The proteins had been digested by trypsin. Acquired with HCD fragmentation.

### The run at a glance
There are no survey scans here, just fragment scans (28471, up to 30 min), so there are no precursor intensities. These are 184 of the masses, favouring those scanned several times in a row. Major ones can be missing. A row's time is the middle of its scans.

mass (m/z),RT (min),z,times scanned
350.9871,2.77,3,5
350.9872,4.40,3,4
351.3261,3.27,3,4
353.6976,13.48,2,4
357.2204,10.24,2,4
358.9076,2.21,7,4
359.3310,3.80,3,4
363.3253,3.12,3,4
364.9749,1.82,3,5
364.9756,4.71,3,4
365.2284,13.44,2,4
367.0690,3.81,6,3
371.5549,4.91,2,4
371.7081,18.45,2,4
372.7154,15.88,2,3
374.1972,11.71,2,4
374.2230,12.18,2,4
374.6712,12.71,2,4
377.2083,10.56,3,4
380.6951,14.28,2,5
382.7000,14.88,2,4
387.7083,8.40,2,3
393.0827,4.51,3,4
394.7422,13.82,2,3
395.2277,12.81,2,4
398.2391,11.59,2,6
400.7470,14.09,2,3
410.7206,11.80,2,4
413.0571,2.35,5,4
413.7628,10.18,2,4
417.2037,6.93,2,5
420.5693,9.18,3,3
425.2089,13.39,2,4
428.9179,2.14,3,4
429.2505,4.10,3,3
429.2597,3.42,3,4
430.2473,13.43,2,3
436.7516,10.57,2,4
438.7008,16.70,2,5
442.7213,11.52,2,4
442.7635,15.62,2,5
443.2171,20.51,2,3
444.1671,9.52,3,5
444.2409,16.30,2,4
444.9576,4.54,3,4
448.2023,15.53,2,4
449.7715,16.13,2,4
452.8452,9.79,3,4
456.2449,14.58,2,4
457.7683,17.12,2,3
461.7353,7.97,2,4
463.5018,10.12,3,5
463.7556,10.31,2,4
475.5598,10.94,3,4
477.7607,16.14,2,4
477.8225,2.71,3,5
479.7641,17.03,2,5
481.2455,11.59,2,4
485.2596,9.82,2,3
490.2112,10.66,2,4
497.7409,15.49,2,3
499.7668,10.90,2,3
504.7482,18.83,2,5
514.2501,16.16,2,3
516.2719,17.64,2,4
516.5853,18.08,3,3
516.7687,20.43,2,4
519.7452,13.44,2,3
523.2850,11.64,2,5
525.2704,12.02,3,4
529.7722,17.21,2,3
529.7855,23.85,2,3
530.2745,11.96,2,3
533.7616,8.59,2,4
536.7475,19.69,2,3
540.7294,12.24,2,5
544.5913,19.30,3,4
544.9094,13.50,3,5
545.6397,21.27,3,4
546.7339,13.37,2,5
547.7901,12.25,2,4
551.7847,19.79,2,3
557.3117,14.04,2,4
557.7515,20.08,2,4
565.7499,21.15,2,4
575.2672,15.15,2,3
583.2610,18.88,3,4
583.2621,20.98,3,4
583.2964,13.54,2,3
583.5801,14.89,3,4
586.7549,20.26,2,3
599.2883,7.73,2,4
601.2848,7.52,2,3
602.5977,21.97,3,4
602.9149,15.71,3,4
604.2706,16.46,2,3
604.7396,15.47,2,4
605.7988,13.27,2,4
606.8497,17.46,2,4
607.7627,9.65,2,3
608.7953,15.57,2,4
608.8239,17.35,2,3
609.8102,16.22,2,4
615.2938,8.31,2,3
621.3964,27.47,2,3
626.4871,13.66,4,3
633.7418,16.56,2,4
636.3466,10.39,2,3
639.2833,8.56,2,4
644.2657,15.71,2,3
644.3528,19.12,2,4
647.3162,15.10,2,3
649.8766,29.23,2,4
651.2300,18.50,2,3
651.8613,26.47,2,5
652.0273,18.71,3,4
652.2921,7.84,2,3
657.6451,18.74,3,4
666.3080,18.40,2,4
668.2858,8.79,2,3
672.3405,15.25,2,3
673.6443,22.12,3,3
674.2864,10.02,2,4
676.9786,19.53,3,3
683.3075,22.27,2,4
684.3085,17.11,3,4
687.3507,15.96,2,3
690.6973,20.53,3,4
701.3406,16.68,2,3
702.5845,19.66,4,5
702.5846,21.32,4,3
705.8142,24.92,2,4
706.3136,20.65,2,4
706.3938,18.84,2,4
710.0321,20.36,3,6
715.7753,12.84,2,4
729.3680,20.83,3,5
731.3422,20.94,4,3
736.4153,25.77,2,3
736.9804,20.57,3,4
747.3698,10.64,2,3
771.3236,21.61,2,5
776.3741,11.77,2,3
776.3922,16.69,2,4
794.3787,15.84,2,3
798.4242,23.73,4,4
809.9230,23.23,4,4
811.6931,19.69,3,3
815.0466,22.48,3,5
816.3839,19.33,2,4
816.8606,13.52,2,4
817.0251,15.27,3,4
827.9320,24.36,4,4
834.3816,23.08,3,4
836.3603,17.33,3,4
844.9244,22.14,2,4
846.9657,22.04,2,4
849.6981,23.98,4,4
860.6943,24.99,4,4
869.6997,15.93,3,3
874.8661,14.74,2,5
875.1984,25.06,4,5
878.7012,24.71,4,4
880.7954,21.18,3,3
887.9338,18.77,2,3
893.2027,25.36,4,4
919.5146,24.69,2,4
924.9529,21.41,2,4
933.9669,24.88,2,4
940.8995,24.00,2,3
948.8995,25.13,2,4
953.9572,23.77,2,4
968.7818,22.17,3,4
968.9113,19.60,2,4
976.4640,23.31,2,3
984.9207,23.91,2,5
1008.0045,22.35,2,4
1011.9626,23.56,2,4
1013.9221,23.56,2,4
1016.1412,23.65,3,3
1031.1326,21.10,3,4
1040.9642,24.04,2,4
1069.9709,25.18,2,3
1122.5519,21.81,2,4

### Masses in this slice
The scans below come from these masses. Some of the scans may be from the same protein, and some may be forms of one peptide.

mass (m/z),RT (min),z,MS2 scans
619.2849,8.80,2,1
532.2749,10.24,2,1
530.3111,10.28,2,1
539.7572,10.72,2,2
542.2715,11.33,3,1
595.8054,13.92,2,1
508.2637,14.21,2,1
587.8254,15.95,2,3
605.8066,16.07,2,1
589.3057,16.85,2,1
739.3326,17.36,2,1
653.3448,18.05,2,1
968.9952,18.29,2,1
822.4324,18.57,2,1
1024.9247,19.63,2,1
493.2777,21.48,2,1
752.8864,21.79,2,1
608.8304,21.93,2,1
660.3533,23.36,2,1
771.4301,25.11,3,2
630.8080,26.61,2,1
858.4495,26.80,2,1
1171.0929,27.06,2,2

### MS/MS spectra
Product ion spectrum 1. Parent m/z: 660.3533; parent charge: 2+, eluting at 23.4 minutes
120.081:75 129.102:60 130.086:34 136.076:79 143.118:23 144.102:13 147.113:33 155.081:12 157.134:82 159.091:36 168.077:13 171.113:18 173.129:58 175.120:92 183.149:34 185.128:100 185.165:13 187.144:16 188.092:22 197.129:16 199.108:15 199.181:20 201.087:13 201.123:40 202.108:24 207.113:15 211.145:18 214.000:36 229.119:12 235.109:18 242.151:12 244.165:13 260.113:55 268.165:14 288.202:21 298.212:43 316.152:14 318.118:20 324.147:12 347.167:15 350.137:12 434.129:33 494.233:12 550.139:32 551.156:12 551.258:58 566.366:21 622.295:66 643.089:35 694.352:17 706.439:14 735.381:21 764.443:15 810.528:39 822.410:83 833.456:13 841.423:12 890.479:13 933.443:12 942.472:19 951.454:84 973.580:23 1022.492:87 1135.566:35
Explained peaks:
- 120.081: immonium F
- 157.134: a2
- 173.129: int SL-CO
- 175.120: y1
- 185.128: b2
- 201.087: int AE
- 201.123: int SL
- 242.151: int LAG
- 298.212: b3
- 347.167: y3
- 494.233: y4
- 551.258: y5
- 622.295: y6
- 735.381: y7
- 822.410: y8
- 933.443: y9-H2O
- 951.454: y9
- 1022.492: y10
- 1135.566: y11
Matches:
  ALLAESLAGFGDR (high, 99%)

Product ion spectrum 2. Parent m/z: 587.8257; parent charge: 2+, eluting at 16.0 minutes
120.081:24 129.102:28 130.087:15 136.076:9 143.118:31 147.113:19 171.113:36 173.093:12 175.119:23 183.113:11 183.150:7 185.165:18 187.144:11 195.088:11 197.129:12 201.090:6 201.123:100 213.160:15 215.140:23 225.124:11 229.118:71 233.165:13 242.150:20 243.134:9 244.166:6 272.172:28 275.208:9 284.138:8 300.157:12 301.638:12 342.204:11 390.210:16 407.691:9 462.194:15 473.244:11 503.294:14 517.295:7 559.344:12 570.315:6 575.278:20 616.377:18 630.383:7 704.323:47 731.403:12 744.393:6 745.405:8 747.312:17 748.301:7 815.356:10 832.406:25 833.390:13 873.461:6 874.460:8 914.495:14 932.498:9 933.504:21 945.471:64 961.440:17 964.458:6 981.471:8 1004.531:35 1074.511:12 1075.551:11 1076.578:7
Explained peaks:
- 143.118: a2
- 171.113: b2
- 175.119: y1
- 242.150: b3
- 342.204: int DLI
- 390.210: y4
- 503.294: y5
- 616.377: y6
- 731.403: y7
- 933.504: y9
- 1004.531: y10
Matches:
  VAATTDLITGGR (high, 99%)

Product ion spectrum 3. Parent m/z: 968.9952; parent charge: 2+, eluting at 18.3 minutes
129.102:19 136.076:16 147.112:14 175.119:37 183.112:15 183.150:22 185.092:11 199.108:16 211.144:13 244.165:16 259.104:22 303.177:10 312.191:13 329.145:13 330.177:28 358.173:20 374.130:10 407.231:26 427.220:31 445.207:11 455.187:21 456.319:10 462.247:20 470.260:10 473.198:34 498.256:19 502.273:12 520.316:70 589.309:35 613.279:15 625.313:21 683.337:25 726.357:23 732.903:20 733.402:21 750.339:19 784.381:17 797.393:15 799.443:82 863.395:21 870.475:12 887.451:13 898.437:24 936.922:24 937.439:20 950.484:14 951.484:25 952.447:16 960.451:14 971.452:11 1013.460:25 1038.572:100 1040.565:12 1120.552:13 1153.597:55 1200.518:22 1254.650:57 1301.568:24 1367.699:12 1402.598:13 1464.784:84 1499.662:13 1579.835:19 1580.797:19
Explained peaks:
- 175.119: y1
- 183.150: int PL-CO
- 211.144: int PL
- 259.104: b4
- 303.177: y2
- 312.191: int PLT
- 329.145: int GGVD
- 330.177: a5
- 358.173: b5
- 427.220: int DPLT
- 445.207: a6
- 455.187: b6-H2O
- 473.198: b6
- 498.256: int PLTDA
- 502.273: y4
- 589.309: y5
- 683.337: b8
- 732.903: y14^2
- 733.402: y14^2+i
- 784.381: b9
- 799.443: y7
- 870.475: y8
- 952.447: b11-H2O
- 1038.572: y10
- 1153.597: y11
- 1254.650: y12
- 1464.784: y14
Matches:
  SGGGVDPLTDAPAPISAQQR (high, 99%)

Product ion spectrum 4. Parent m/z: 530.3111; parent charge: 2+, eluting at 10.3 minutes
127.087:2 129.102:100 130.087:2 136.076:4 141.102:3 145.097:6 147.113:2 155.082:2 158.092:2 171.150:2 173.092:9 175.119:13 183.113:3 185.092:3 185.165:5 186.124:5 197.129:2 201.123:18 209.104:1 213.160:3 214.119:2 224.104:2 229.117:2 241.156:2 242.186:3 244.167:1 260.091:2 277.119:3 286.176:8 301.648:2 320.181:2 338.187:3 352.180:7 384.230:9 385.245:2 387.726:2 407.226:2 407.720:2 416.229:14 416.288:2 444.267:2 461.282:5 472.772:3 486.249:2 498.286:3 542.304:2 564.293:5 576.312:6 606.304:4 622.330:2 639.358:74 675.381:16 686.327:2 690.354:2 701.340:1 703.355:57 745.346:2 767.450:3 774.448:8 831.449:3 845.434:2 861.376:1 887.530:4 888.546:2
Explained peaks:
- 145.097: a2
- 155.082: b2-H2O
- 158.092: y1-NH3
- 173.092: b2
- 175.119: y1
- 286.176: b3
- 338.187: y6^2
- 385.245: b4
- 387.726: y7^2
- 444.267: y8^2
- 461.282: y4
- 576.312: y5
- 675.381: y6
- 774.448: y7
- 887.530: y8
Matches:
  TALVVDGTKR (high, 99%)

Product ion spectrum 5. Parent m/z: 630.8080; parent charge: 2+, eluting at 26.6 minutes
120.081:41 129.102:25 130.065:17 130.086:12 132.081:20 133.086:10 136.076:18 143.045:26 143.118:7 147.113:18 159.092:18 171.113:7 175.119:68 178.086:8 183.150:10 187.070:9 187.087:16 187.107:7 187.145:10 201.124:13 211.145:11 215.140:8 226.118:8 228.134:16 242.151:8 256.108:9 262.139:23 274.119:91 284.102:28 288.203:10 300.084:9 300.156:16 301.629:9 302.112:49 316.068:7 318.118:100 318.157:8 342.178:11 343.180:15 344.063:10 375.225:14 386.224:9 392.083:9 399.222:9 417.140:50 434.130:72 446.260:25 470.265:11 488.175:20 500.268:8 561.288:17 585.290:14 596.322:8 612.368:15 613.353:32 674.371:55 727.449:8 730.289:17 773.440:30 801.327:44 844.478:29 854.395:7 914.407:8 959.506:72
Explained peaks:
- 129.102: y1-H2O
- 130.086: y1-NH3
- 147.113: y1
- 159.092: immonium W
- 262.139: y2
- 274.119: a2
- 284.102: b2-H2O
- 300.156: int LDA
- 302.112: b2
- 375.225: y3
- 399.222: int DAVL
- 417.140: b3
- 446.260: y4
- 488.175: b4
- 561.288: y5
- 674.371: y6
- 773.440: y7
- 844.478: y8
- 959.506: y9
Matches:
  DWDAVLDAIDK (high, 99%)

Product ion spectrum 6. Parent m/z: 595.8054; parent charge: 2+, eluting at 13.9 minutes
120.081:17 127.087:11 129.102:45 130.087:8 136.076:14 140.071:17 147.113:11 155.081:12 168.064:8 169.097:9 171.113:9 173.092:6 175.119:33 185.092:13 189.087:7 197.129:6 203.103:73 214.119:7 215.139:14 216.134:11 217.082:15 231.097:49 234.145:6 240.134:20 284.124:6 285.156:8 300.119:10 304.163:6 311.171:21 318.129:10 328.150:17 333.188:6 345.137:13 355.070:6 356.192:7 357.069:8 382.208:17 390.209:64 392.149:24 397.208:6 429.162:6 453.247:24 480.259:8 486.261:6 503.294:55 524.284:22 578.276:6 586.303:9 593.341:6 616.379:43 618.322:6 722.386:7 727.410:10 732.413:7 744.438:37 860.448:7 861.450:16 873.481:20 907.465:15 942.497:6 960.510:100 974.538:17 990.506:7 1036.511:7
Explained peaks:
- 171.113: int LG
- 175.119: y1
- 189.087: int ES-CO
- 203.103: a2
- 217.082: int ES
- 231.097: b2
- 300.119: b3-H2O
- 318.129: b3
- 333.188: y3
- 390.209: y4
- 429.162: b4-H2O
- 503.294: y5
- 616.379: y6
- 727.410: y7-NH3
- 744.438: y7
- 873.481: y8
- 942.497: y9-H2O
- 960.510: y9
Matches:
  TESEQLLGSAR (high, 99%)

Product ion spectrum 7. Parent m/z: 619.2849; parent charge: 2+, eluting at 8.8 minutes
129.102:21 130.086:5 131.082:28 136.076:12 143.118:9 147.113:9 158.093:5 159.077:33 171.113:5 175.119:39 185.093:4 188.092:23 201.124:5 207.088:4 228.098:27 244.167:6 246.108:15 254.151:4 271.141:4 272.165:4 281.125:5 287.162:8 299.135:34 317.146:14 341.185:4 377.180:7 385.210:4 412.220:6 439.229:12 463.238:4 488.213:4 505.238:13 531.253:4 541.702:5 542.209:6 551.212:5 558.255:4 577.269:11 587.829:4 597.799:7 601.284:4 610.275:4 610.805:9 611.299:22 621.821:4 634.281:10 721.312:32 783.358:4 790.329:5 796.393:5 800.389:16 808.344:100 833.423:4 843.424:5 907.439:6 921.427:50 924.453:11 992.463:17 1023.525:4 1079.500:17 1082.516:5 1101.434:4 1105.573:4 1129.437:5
Explained peaks:
- 131.082: a2
- 158.093: y1-NH3
- 159.077: b2
- 175.119: y1
- 201.124: int LS
- 228.098: b3-H2O
- 246.108: b3
- 299.135: b4-H2O
- 317.146: b4
- 377.180: y3
- 412.220: b5-H2O
- 488.213: y4-NH3
- 505.238: y4
- 634.281: y5
- 721.312: y6
- 790.329: y7-H2O
- 808.344: y7
- 921.427: y8
- 992.463: y9
- 1079.500: y10
Matches:
  SASALSSEQSDR (high, 99%)

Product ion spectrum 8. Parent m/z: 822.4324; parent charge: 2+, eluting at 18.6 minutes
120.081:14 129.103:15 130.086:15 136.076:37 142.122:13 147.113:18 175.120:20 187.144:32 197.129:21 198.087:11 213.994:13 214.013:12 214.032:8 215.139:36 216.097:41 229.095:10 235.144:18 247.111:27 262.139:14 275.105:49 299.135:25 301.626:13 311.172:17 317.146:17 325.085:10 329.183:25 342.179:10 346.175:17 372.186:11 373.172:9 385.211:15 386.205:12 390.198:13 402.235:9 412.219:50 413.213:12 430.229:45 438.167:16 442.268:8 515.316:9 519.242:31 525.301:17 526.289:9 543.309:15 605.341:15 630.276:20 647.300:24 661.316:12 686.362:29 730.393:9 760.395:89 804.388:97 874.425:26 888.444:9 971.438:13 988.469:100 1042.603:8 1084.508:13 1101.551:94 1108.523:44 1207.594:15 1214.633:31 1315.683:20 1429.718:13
Explained peaks:
- 129.103: y1-H2O
- 130.086: y1-NH3
- 147.113: y1
- 187.144: a2
- 197.129: b2-H2O
- 198.087: int TN-H2O
- 215.139: b2
- 216.097: int TN
- 229.095: int NN
- 262.139: y2
- 299.135: int TNT-H2O
- 311.172: b3-H2O
- 317.146: int TNT
- 329.183: b3
- 342.179: int INN
- 372.186: y3-H2O
- 373.172: y3-NH3
- 390.198: y3
- 402.235: a4
- 412.219: b4-H2O
- 430.229: b4
- 442.268: int NTLI
- 515.316: a5
- 519.242: y4
- 525.301: b5-H2O
- 526.289: b5-NH3
- 543.309: b5
- 630.276: y5-NH3
- 647.300: y5
- 874.425: y7
- 971.438: y8-NH3
- 988.469: y8
- 1101.551: y9
- 1214.633: y10
- 1315.683: y11
- 1429.718: y12
Matches:
  ITNTLINNLQEQDK (high, 99%)

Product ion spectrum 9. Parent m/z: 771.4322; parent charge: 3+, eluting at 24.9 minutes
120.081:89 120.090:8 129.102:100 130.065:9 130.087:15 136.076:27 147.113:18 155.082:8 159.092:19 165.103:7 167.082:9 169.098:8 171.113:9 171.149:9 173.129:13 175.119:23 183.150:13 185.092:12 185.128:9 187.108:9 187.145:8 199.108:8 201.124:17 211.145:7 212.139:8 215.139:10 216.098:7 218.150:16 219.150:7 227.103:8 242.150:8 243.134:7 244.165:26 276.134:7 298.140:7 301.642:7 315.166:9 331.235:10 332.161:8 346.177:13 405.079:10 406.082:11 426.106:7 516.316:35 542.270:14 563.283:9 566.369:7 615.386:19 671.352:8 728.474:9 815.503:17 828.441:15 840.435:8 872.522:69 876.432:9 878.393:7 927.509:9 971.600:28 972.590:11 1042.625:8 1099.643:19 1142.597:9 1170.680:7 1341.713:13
Explained peaks:
- 129.102: y1-H2O
- 130.087: y1-NH3
- 147.113: y1
- 199.108: b4-NH3^2
- 201.124: y2-NH3
- 216.098: int SGA
- 218.150: y2
- 315.166: int VSGA
- 331.235: y3
- 516.316: y5
- 563.283: b12-NH3^2
- 615.386: y6
- 671.352: b15^2
- 728.474: y7
- 815.503: y8
- 828.441: b8
- 872.522: y9
- 927.509: b9
- 971.600: y10
- 1042.625: y11
- 1099.643: y12
- 1142.597: b12
- 1170.680: y13
- 1341.713: b15
Matches:
  LKDGDTVVVSGAAGAVGSLVGQIAK (high, 99%)

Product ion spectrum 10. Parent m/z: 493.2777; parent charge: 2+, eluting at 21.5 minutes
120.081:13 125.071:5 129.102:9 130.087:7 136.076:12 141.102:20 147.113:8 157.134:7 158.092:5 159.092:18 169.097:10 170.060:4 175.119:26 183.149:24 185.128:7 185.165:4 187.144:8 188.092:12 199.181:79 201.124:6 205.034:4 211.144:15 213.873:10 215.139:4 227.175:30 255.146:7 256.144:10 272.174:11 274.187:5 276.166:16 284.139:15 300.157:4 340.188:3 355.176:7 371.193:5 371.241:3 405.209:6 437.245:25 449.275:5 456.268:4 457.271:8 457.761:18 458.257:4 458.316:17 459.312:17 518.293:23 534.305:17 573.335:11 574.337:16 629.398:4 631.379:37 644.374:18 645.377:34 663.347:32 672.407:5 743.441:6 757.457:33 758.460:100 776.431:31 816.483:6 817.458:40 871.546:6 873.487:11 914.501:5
Explained peaks:
- 141.102: a2
- 158.092: y1-NH3
- 159.092: immonium W
- 169.097: b2
- 175.119: y1
- 276.166: y2
- 355.176: b3
- 405.209: y3
- 457.761: y7^2
- 518.293: y4
- 631.379: y5
- 817.458: y6
- 914.501: y7
Matches:
  APWLLETR (high, 99%)

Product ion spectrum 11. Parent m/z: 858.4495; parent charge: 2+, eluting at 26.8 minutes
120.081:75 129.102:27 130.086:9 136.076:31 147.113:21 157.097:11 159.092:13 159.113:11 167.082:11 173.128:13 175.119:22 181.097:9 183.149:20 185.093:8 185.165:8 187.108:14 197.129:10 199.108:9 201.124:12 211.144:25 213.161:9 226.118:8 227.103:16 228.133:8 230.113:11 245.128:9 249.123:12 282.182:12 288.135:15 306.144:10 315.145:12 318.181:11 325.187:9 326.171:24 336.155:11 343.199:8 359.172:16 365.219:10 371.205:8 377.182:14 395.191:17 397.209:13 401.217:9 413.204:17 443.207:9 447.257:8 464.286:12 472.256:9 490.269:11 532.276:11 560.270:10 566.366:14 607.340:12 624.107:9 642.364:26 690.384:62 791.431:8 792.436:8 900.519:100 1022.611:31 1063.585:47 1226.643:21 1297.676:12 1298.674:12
Explained peaks:
- 120.081: immonium F
- 129.102: y1-H2O
- 130.086: y1-NH3
- 136.076: immonium Y
- 147.113: y1
- 183.149: int PL-CO
- 199.108: int PE-CO
- 211.144: int PL
- 227.103: int PE
- 249.123: int FT
- 288.135: int GFT-H2O
- 306.144: int GFT
- 318.181: b3
- 326.171: int PEV
- 336.155: int TAY
- 365.219: y3
- 377.182: int GFTA
- 397.209: int PEVA
- 401.217: b4-H2O
- 447.257: y4-NH3
- 464.286: y4
- 472.256: b5-H2O
- 490.269: b5
- 690.384: y6
- 900.519: y8
- 1063.585: y9
- 1226.643: y10
- 1297.676: y11
- 1298.674: y11+i
Matches:
  LGFTAYYPLPEVAFK (fairly high, 90%)

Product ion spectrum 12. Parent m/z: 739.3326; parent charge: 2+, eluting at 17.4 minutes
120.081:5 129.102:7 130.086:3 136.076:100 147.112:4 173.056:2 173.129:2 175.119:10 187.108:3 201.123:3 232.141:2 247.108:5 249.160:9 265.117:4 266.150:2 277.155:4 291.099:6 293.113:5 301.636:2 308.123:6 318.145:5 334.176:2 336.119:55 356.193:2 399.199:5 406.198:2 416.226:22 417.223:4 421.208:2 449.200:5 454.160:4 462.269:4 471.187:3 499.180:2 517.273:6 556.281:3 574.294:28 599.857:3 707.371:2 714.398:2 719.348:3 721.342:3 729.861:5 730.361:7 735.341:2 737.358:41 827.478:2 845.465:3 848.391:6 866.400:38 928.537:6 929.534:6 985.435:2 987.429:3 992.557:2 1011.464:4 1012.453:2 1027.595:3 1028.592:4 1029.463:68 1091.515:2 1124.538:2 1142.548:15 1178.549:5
Explained peaks:
- 136.076: immonium Y
- 173.056: b2
- 175.119: y1
- 232.141: y2
- 249.160: int YI-CO
- 265.117: int YE-CO
- 277.155: int YI
- 293.113: int YE
- 308.123: a3
- 334.176: int GYI
- 336.119: b3
- 399.199: y4-NH3
- 406.198: int IYE
- 416.226: y4
- 421.208: a4
- 449.200: b4
- 517.273: y5
- 556.281: y6-H2O
- 574.294: y6
- 719.348: y7-H2O
- 737.358: y7
- 848.391: y8-H2O
- 866.400: y8
- 1029.463: y9
- 1124.538: y10-H2O
- 1142.548: y10
Matches:
  DGYIYEYGTPSGR (high, 99%)

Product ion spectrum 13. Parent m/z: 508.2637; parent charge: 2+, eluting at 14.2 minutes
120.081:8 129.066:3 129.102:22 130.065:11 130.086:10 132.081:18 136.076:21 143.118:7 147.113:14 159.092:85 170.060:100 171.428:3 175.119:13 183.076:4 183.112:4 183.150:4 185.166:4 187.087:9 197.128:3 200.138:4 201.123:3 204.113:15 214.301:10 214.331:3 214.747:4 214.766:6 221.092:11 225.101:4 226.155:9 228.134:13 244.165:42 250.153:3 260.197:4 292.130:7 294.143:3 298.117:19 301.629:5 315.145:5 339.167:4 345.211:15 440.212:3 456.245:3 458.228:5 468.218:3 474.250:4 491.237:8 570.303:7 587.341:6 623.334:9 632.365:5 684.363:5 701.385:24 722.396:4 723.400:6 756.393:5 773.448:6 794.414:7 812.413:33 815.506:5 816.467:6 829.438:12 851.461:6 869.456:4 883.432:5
Explained peaks:
- 129.102: y1-H2O
- 130.086: y1-NH3
- 147.113: y1
- 159.092: immonium W
- 226.155: y2-H2O
- 244.165: y2
- 298.117: b2-NH3
- 315.145: b2
- 345.211: y3
- 456.245: y4-H2O
- 474.250: y4
- 570.303: y5-NH3
- 587.341: y5
- 684.363: y6-NH3
- 701.385: y6
- 812.413: y7-NH3
- 829.438: y7
Matches:
  WQNLETPK (high, 99%)

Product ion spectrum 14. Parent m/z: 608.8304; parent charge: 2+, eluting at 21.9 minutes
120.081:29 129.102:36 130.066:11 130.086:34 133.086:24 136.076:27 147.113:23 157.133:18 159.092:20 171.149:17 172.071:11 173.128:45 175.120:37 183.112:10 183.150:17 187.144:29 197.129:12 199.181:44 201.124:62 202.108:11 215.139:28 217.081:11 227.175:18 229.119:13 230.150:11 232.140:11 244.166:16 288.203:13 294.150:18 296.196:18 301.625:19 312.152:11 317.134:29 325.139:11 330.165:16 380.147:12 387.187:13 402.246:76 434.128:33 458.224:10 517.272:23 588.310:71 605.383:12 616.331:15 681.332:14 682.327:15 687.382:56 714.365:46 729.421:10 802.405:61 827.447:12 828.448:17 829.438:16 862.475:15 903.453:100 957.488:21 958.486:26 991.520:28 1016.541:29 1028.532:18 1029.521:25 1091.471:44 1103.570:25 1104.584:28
Explained peaks:
- 173.128: a2
- 175.120: y1
- 183.112: b2-H2O
- 201.124: b2
- 232.140: y2
- 296.196: b3-H2O
- 330.165: int LTD
- 387.187: int TDVA
- 402.246: y4
- 517.272: y5
- 588.310: y6
- 687.382: y7
- 802.405: y8
- 903.453: y9
- 1016.541: y10
- 1103.570: y11
Matches:
  LSLTDVADGIGR (high, 99%)

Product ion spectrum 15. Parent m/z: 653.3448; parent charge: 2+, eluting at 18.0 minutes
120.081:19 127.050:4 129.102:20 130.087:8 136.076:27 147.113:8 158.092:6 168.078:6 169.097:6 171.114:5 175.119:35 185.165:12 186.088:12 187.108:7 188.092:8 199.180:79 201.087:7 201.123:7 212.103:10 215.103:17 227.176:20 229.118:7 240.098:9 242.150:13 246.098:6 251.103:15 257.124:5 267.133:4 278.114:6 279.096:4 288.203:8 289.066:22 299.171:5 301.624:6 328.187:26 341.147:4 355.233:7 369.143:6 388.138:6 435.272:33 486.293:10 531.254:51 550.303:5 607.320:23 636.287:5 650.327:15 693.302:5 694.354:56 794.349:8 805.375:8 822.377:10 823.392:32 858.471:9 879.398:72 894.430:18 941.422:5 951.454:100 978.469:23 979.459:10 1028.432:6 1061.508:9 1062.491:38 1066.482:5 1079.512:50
Explained peaks:
- 120.081: immonium F
- 158.092: y1-NH3
- 175.119: y1
- 186.088: int QG
- 199.180: a2
- 201.087: int AE
- 227.176: b2
- 242.150: int IQ
- 257.124: int QGA
- 288.203: y2
- 299.171: int IQG
- 355.233: b3
- 435.272: y3
- 531.254: y10-H2O^2
- 550.303: y4
- 607.320: y5
- 694.354: y6
- 823.392: y7
- 894.430: y8
- 951.454: y9
- 1061.508: y10-H2O
- 1062.491: y10-NH3
- 1079.512: y10
Matches:
  IIQGAESGDFLR (high, 99%)
Probable co-eluting peptide: VDLVGGDQAFER/2 at m/z 653.32, with b2 215.103, b3 328.187, y5 650.327, y7 822.377, y8 879.398, y9 978.469

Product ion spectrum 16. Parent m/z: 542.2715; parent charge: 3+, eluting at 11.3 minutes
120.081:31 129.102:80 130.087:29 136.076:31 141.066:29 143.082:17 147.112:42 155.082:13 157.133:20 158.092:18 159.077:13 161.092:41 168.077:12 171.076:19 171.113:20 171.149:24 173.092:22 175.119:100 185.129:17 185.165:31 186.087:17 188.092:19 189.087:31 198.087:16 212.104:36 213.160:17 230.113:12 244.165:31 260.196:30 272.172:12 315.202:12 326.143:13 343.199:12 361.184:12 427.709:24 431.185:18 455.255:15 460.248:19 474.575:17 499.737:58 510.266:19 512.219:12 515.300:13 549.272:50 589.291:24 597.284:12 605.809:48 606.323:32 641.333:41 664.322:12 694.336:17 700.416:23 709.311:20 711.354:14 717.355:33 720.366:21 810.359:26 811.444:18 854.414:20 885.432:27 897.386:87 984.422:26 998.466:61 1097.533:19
Explained peaks:
- 158.092: a3
- 168.077: b3-H2O
- 175.119: y1
- 186.087: b3
- 212.104: int AGT-H2O
- 230.113: int AGT
- 326.143: b5-H2O
- 343.199: int GTAL
- 361.184: y3
- 427.709: y7^2
- 460.248: y4
- 499.737: y9^2
- 510.266: b7-H2O
- 549.272: y10^2
- 589.291: y5
- 605.809: y11^2
- 641.333: y12^2
- 711.354: y14-H2O^2
- 717.355: y6
- 720.366: y14^2
- 854.414: y7
- 998.466: y9
- 1097.533: y10
Matches:
  GGAGTALVGSHQEVADR (high, 99%)

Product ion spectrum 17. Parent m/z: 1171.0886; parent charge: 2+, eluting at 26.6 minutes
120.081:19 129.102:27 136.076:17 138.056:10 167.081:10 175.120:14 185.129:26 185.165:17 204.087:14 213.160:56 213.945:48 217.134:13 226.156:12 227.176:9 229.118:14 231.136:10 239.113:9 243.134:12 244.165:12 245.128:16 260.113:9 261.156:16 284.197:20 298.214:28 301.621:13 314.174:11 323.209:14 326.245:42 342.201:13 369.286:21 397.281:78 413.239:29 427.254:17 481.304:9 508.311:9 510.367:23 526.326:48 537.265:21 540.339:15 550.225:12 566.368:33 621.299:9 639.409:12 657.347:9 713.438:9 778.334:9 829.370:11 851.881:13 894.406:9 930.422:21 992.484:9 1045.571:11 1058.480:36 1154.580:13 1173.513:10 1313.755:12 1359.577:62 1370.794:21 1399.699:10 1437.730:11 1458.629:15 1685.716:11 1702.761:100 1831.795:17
Explained peaks:
- 120.081: immonium F
- 129.102: y1-H2O
- 136.076: immonium Y
- 185.129: int IA
- 185.165: a2
- 213.160: b2
- 217.134: int PF-CO
- 227.176: int II
- 243.134: int LE
- 245.128: int PF
- 261.156: y2
- 298.214: int IIA
- 326.245: b3
- 369.286: a4
- 397.281: b4
- 427.254: int IALE
- 510.367: b5
- 537.265: y4
- 639.409: b6
- 829.370: y6
- 851.881: y15^2
- 930.422: y7
- 1058.480: y9
- 1173.513: y10
- 1359.577: y12
- 1458.629: y13
- 1685.716: y15-NH3
- 1702.761: y15
- 1831.795: y16
Matches:
  VIIALEPFVGEDGATYEFENK (high, 99%)

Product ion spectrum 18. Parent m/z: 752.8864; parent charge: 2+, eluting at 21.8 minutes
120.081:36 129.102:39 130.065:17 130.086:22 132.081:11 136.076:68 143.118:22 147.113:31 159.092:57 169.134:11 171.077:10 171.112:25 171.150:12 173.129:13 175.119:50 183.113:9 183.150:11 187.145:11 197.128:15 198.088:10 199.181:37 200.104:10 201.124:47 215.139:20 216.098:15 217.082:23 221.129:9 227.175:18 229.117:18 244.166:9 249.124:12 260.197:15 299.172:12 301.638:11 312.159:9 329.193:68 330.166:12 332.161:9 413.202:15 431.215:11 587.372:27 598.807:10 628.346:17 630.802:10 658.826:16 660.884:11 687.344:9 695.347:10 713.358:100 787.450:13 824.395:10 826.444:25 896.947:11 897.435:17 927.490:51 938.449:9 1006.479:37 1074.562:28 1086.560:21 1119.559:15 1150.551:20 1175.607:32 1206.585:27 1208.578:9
Explained peaks:
- 120.081: immonium F
- 175.119: y1
- 217.082: b2
- 312.159: b3-H2O
- 329.193: y3
- 330.166: b3
- 413.202: b4-H2O
- 431.215: b4
- 695.347: y7-H2O
- 713.358: y7
- 826.444: y8
- 927.490: y9
- 1074.562: y10
- 1175.607: y11
Matches:
  TDITFTLPTADGPR (high, 99%)

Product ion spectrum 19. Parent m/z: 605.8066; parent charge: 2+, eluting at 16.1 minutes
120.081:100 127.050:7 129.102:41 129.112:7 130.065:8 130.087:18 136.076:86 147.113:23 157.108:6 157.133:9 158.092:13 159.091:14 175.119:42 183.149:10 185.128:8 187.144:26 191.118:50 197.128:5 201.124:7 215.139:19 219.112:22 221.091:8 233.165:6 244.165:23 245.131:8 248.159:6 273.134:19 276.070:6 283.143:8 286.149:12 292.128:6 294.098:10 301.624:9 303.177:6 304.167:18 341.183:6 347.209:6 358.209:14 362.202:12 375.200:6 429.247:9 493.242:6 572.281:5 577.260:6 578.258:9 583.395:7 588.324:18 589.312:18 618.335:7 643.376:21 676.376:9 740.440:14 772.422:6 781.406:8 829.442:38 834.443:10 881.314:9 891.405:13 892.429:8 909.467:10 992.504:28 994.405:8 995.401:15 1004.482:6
Explained peaks:
- 120.081: immonium F
- 129.102: y1-H2O
- 130.087: y1-NH3
- 136.076: immonium Y
- 147.113: y1
- 157.133: int IA-CO
- 185.128: int IA
- 187.144: int TI-CO
- 191.118: a2
- 197.128: int TI-H2O
- 215.139: int TI
- 219.112: b2
- 221.091: int YG
- 244.165: y2
- 341.183: y3-NH3
- 358.209: y3
- 429.247: y4
- 643.376: y6
- 772.422: y7
- 829.442: y8
- 992.504: y9
Matches:
  AFYGETIANPK (high, 99%)

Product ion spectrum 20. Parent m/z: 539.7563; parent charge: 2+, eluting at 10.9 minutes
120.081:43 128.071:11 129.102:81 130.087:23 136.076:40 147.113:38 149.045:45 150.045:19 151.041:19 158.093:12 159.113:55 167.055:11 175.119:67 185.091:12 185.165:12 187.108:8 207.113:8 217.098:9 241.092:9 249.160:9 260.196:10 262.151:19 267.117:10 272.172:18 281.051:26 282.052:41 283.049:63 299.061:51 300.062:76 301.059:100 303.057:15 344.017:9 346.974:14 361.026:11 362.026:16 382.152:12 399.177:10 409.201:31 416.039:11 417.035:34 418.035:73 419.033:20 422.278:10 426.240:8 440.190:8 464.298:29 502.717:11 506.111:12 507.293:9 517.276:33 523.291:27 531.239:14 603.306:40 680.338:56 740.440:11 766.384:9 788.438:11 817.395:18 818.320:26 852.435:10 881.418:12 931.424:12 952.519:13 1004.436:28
Explained peaks:
- 120.081: immonium F
- 136.076: immonium Y
- 158.093: y1-NH3
- 175.119: y1
- 382.152: b3-NH3
- 399.177: b3
- 409.201: y6^2
- 517.276: y4
- 531.239: precursor-NH3^2
- 680.338: y5
- 817.395: y6
Matches:
  FNHYLNDR (high, 99%)

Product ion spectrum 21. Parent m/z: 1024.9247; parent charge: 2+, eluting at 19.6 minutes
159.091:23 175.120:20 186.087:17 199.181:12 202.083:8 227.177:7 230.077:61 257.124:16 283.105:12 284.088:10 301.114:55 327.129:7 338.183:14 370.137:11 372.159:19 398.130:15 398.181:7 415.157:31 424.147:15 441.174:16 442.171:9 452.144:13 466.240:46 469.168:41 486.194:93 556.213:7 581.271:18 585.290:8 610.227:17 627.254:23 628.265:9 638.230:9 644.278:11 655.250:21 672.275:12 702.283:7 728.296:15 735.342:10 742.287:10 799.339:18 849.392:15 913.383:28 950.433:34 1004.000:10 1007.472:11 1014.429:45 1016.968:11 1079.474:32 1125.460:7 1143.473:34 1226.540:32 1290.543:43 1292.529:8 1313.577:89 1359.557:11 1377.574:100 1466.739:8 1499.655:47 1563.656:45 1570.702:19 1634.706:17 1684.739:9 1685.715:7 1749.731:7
Explained peaks:
- 159.091: immonium W
- 175.120: y1
- 186.087: int AN
- 202.083: a2
- 230.077: b2
- 257.124: int ANA
- 283.105: b3-H2O
- 284.088: b3-NH3
- 301.114: b3
- 338.183: y2
- 398.130: b4-NH3
- 415.157: b4
- 466.240: y3
- 469.168: b5-NH3
- 486.194: b5
- 581.271: y4
- 644.278: a6
- 655.250: b6-NH3
- 672.275: b6
- 728.296: y5
- 735.342: y6-CH4SO
- 742.287: b7-NH3
- 799.339: y6
- 913.383: y7
- 950.433: y8-CH4SO
- 1014.429: y8
- 1079.474: y9-CH4SO
- 1125.460: y9-H2O
- 1143.473: y9
- 1226.540: y10-CH4SO
- 1290.543: y10
- 1313.577: y11-CH4SO
- 1359.557: y11-H2O
- 1377.574: y11
- 1499.655: y12-CH4SO
- 1563.656: y12
- 1570.702: y13-CH4SO
- 1634.706: y13
- 1684.739: y14-CH4SO
Matches:
  NDANAWSFETNAM[Oxidation]DQYR (high, 99%)

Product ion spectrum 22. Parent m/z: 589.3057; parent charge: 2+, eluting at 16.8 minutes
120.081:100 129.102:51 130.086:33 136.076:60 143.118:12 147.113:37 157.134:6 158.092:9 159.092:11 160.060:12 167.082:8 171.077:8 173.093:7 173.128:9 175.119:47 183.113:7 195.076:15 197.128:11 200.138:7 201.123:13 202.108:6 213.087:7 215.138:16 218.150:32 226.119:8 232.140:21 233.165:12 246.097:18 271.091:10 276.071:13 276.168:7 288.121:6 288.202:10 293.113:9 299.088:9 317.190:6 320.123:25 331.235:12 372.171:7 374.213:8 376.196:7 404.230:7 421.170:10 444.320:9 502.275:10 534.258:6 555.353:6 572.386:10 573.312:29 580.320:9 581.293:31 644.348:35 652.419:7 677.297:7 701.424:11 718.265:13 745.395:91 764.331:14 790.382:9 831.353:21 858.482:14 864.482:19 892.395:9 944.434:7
Explained peaks:
- 120.081: immonium F
- 158.092: y1-NH3
- 175.119: y1
- 232.140: y2
- 320.123: b3
- 374.213: y4
- 502.275: y5
- 534.258: b5
- 573.312: y6
- 644.348: y7
- 745.395: y8
- 858.482: y9
Matches:
  GDFITAAQAAGR (fairly high, 90%)

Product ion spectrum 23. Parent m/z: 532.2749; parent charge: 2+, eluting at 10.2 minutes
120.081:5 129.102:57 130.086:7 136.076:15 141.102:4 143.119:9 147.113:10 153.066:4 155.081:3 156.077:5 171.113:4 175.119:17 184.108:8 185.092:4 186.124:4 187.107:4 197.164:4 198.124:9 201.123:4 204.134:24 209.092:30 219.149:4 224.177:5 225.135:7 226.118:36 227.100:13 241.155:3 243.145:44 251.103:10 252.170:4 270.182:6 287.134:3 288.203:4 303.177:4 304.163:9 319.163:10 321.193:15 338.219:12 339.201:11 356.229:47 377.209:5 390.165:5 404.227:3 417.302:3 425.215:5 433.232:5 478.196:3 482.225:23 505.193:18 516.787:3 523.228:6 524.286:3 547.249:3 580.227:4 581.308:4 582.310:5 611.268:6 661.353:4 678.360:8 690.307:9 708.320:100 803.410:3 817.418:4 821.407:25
Explained peaks:
- 129.102: y1-H2O
- 130.086: y1-NH3
- 136.076: immonium Y
- 147.113: y1
- 186.124: y2-H2O
- 187.107: y2-NH3
- 204.134: y2
- 225.135: b2-H2O
- 226.118: b2-NH3
- 243.145: b2
- 319.163: y3
- 338.219: b3-H2O
- 339.201: b3-NH3
- 356.229: b3
- 390.165: int PEY
- 482.225: y4
- 505.193: int PEYD
- 611.268: y5
- 690.307: y6-H2O
- 708.320: y6
- 821.407: y7
Matches:
  NKIPEYDGK (high, 99%)

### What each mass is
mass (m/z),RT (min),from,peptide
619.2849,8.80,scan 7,SASALSSEQSDR
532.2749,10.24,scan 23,NKIPEYDGK
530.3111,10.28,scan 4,TALVVDGTKR
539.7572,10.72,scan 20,FNHYLNDR
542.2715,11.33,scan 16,GGAGTALVGSHQEVADR
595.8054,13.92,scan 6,TESEQLLGSAR
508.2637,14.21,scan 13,WQNLETPK
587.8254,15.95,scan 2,VAATTDLITGGR
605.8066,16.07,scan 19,AFYGETIANPK
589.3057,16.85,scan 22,GDFITAAQAAGR
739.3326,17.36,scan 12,DGYIYEYGTPSGR
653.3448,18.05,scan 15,IIQGAESGDFLR
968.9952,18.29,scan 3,SGGGVDPLTDAPAPISAQQR
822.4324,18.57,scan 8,ITNTLINNLQEQDK
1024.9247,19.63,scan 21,NDANAWSFETNAM[Oxidation]DQYR
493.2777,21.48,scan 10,APWLLETR
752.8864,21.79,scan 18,TDITFTLPTADGPR
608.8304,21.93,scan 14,LSLTDVADGIGR
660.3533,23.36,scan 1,ALLAESLAGFGDR
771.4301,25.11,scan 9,LKDGDTVVVSGAAGAVGSLVGQIAK
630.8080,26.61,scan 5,DWDAVLDAIDK
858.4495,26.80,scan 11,LGFTAYYPLPEVAFK
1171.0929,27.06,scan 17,VIIALEPFVGEDGATYEFENK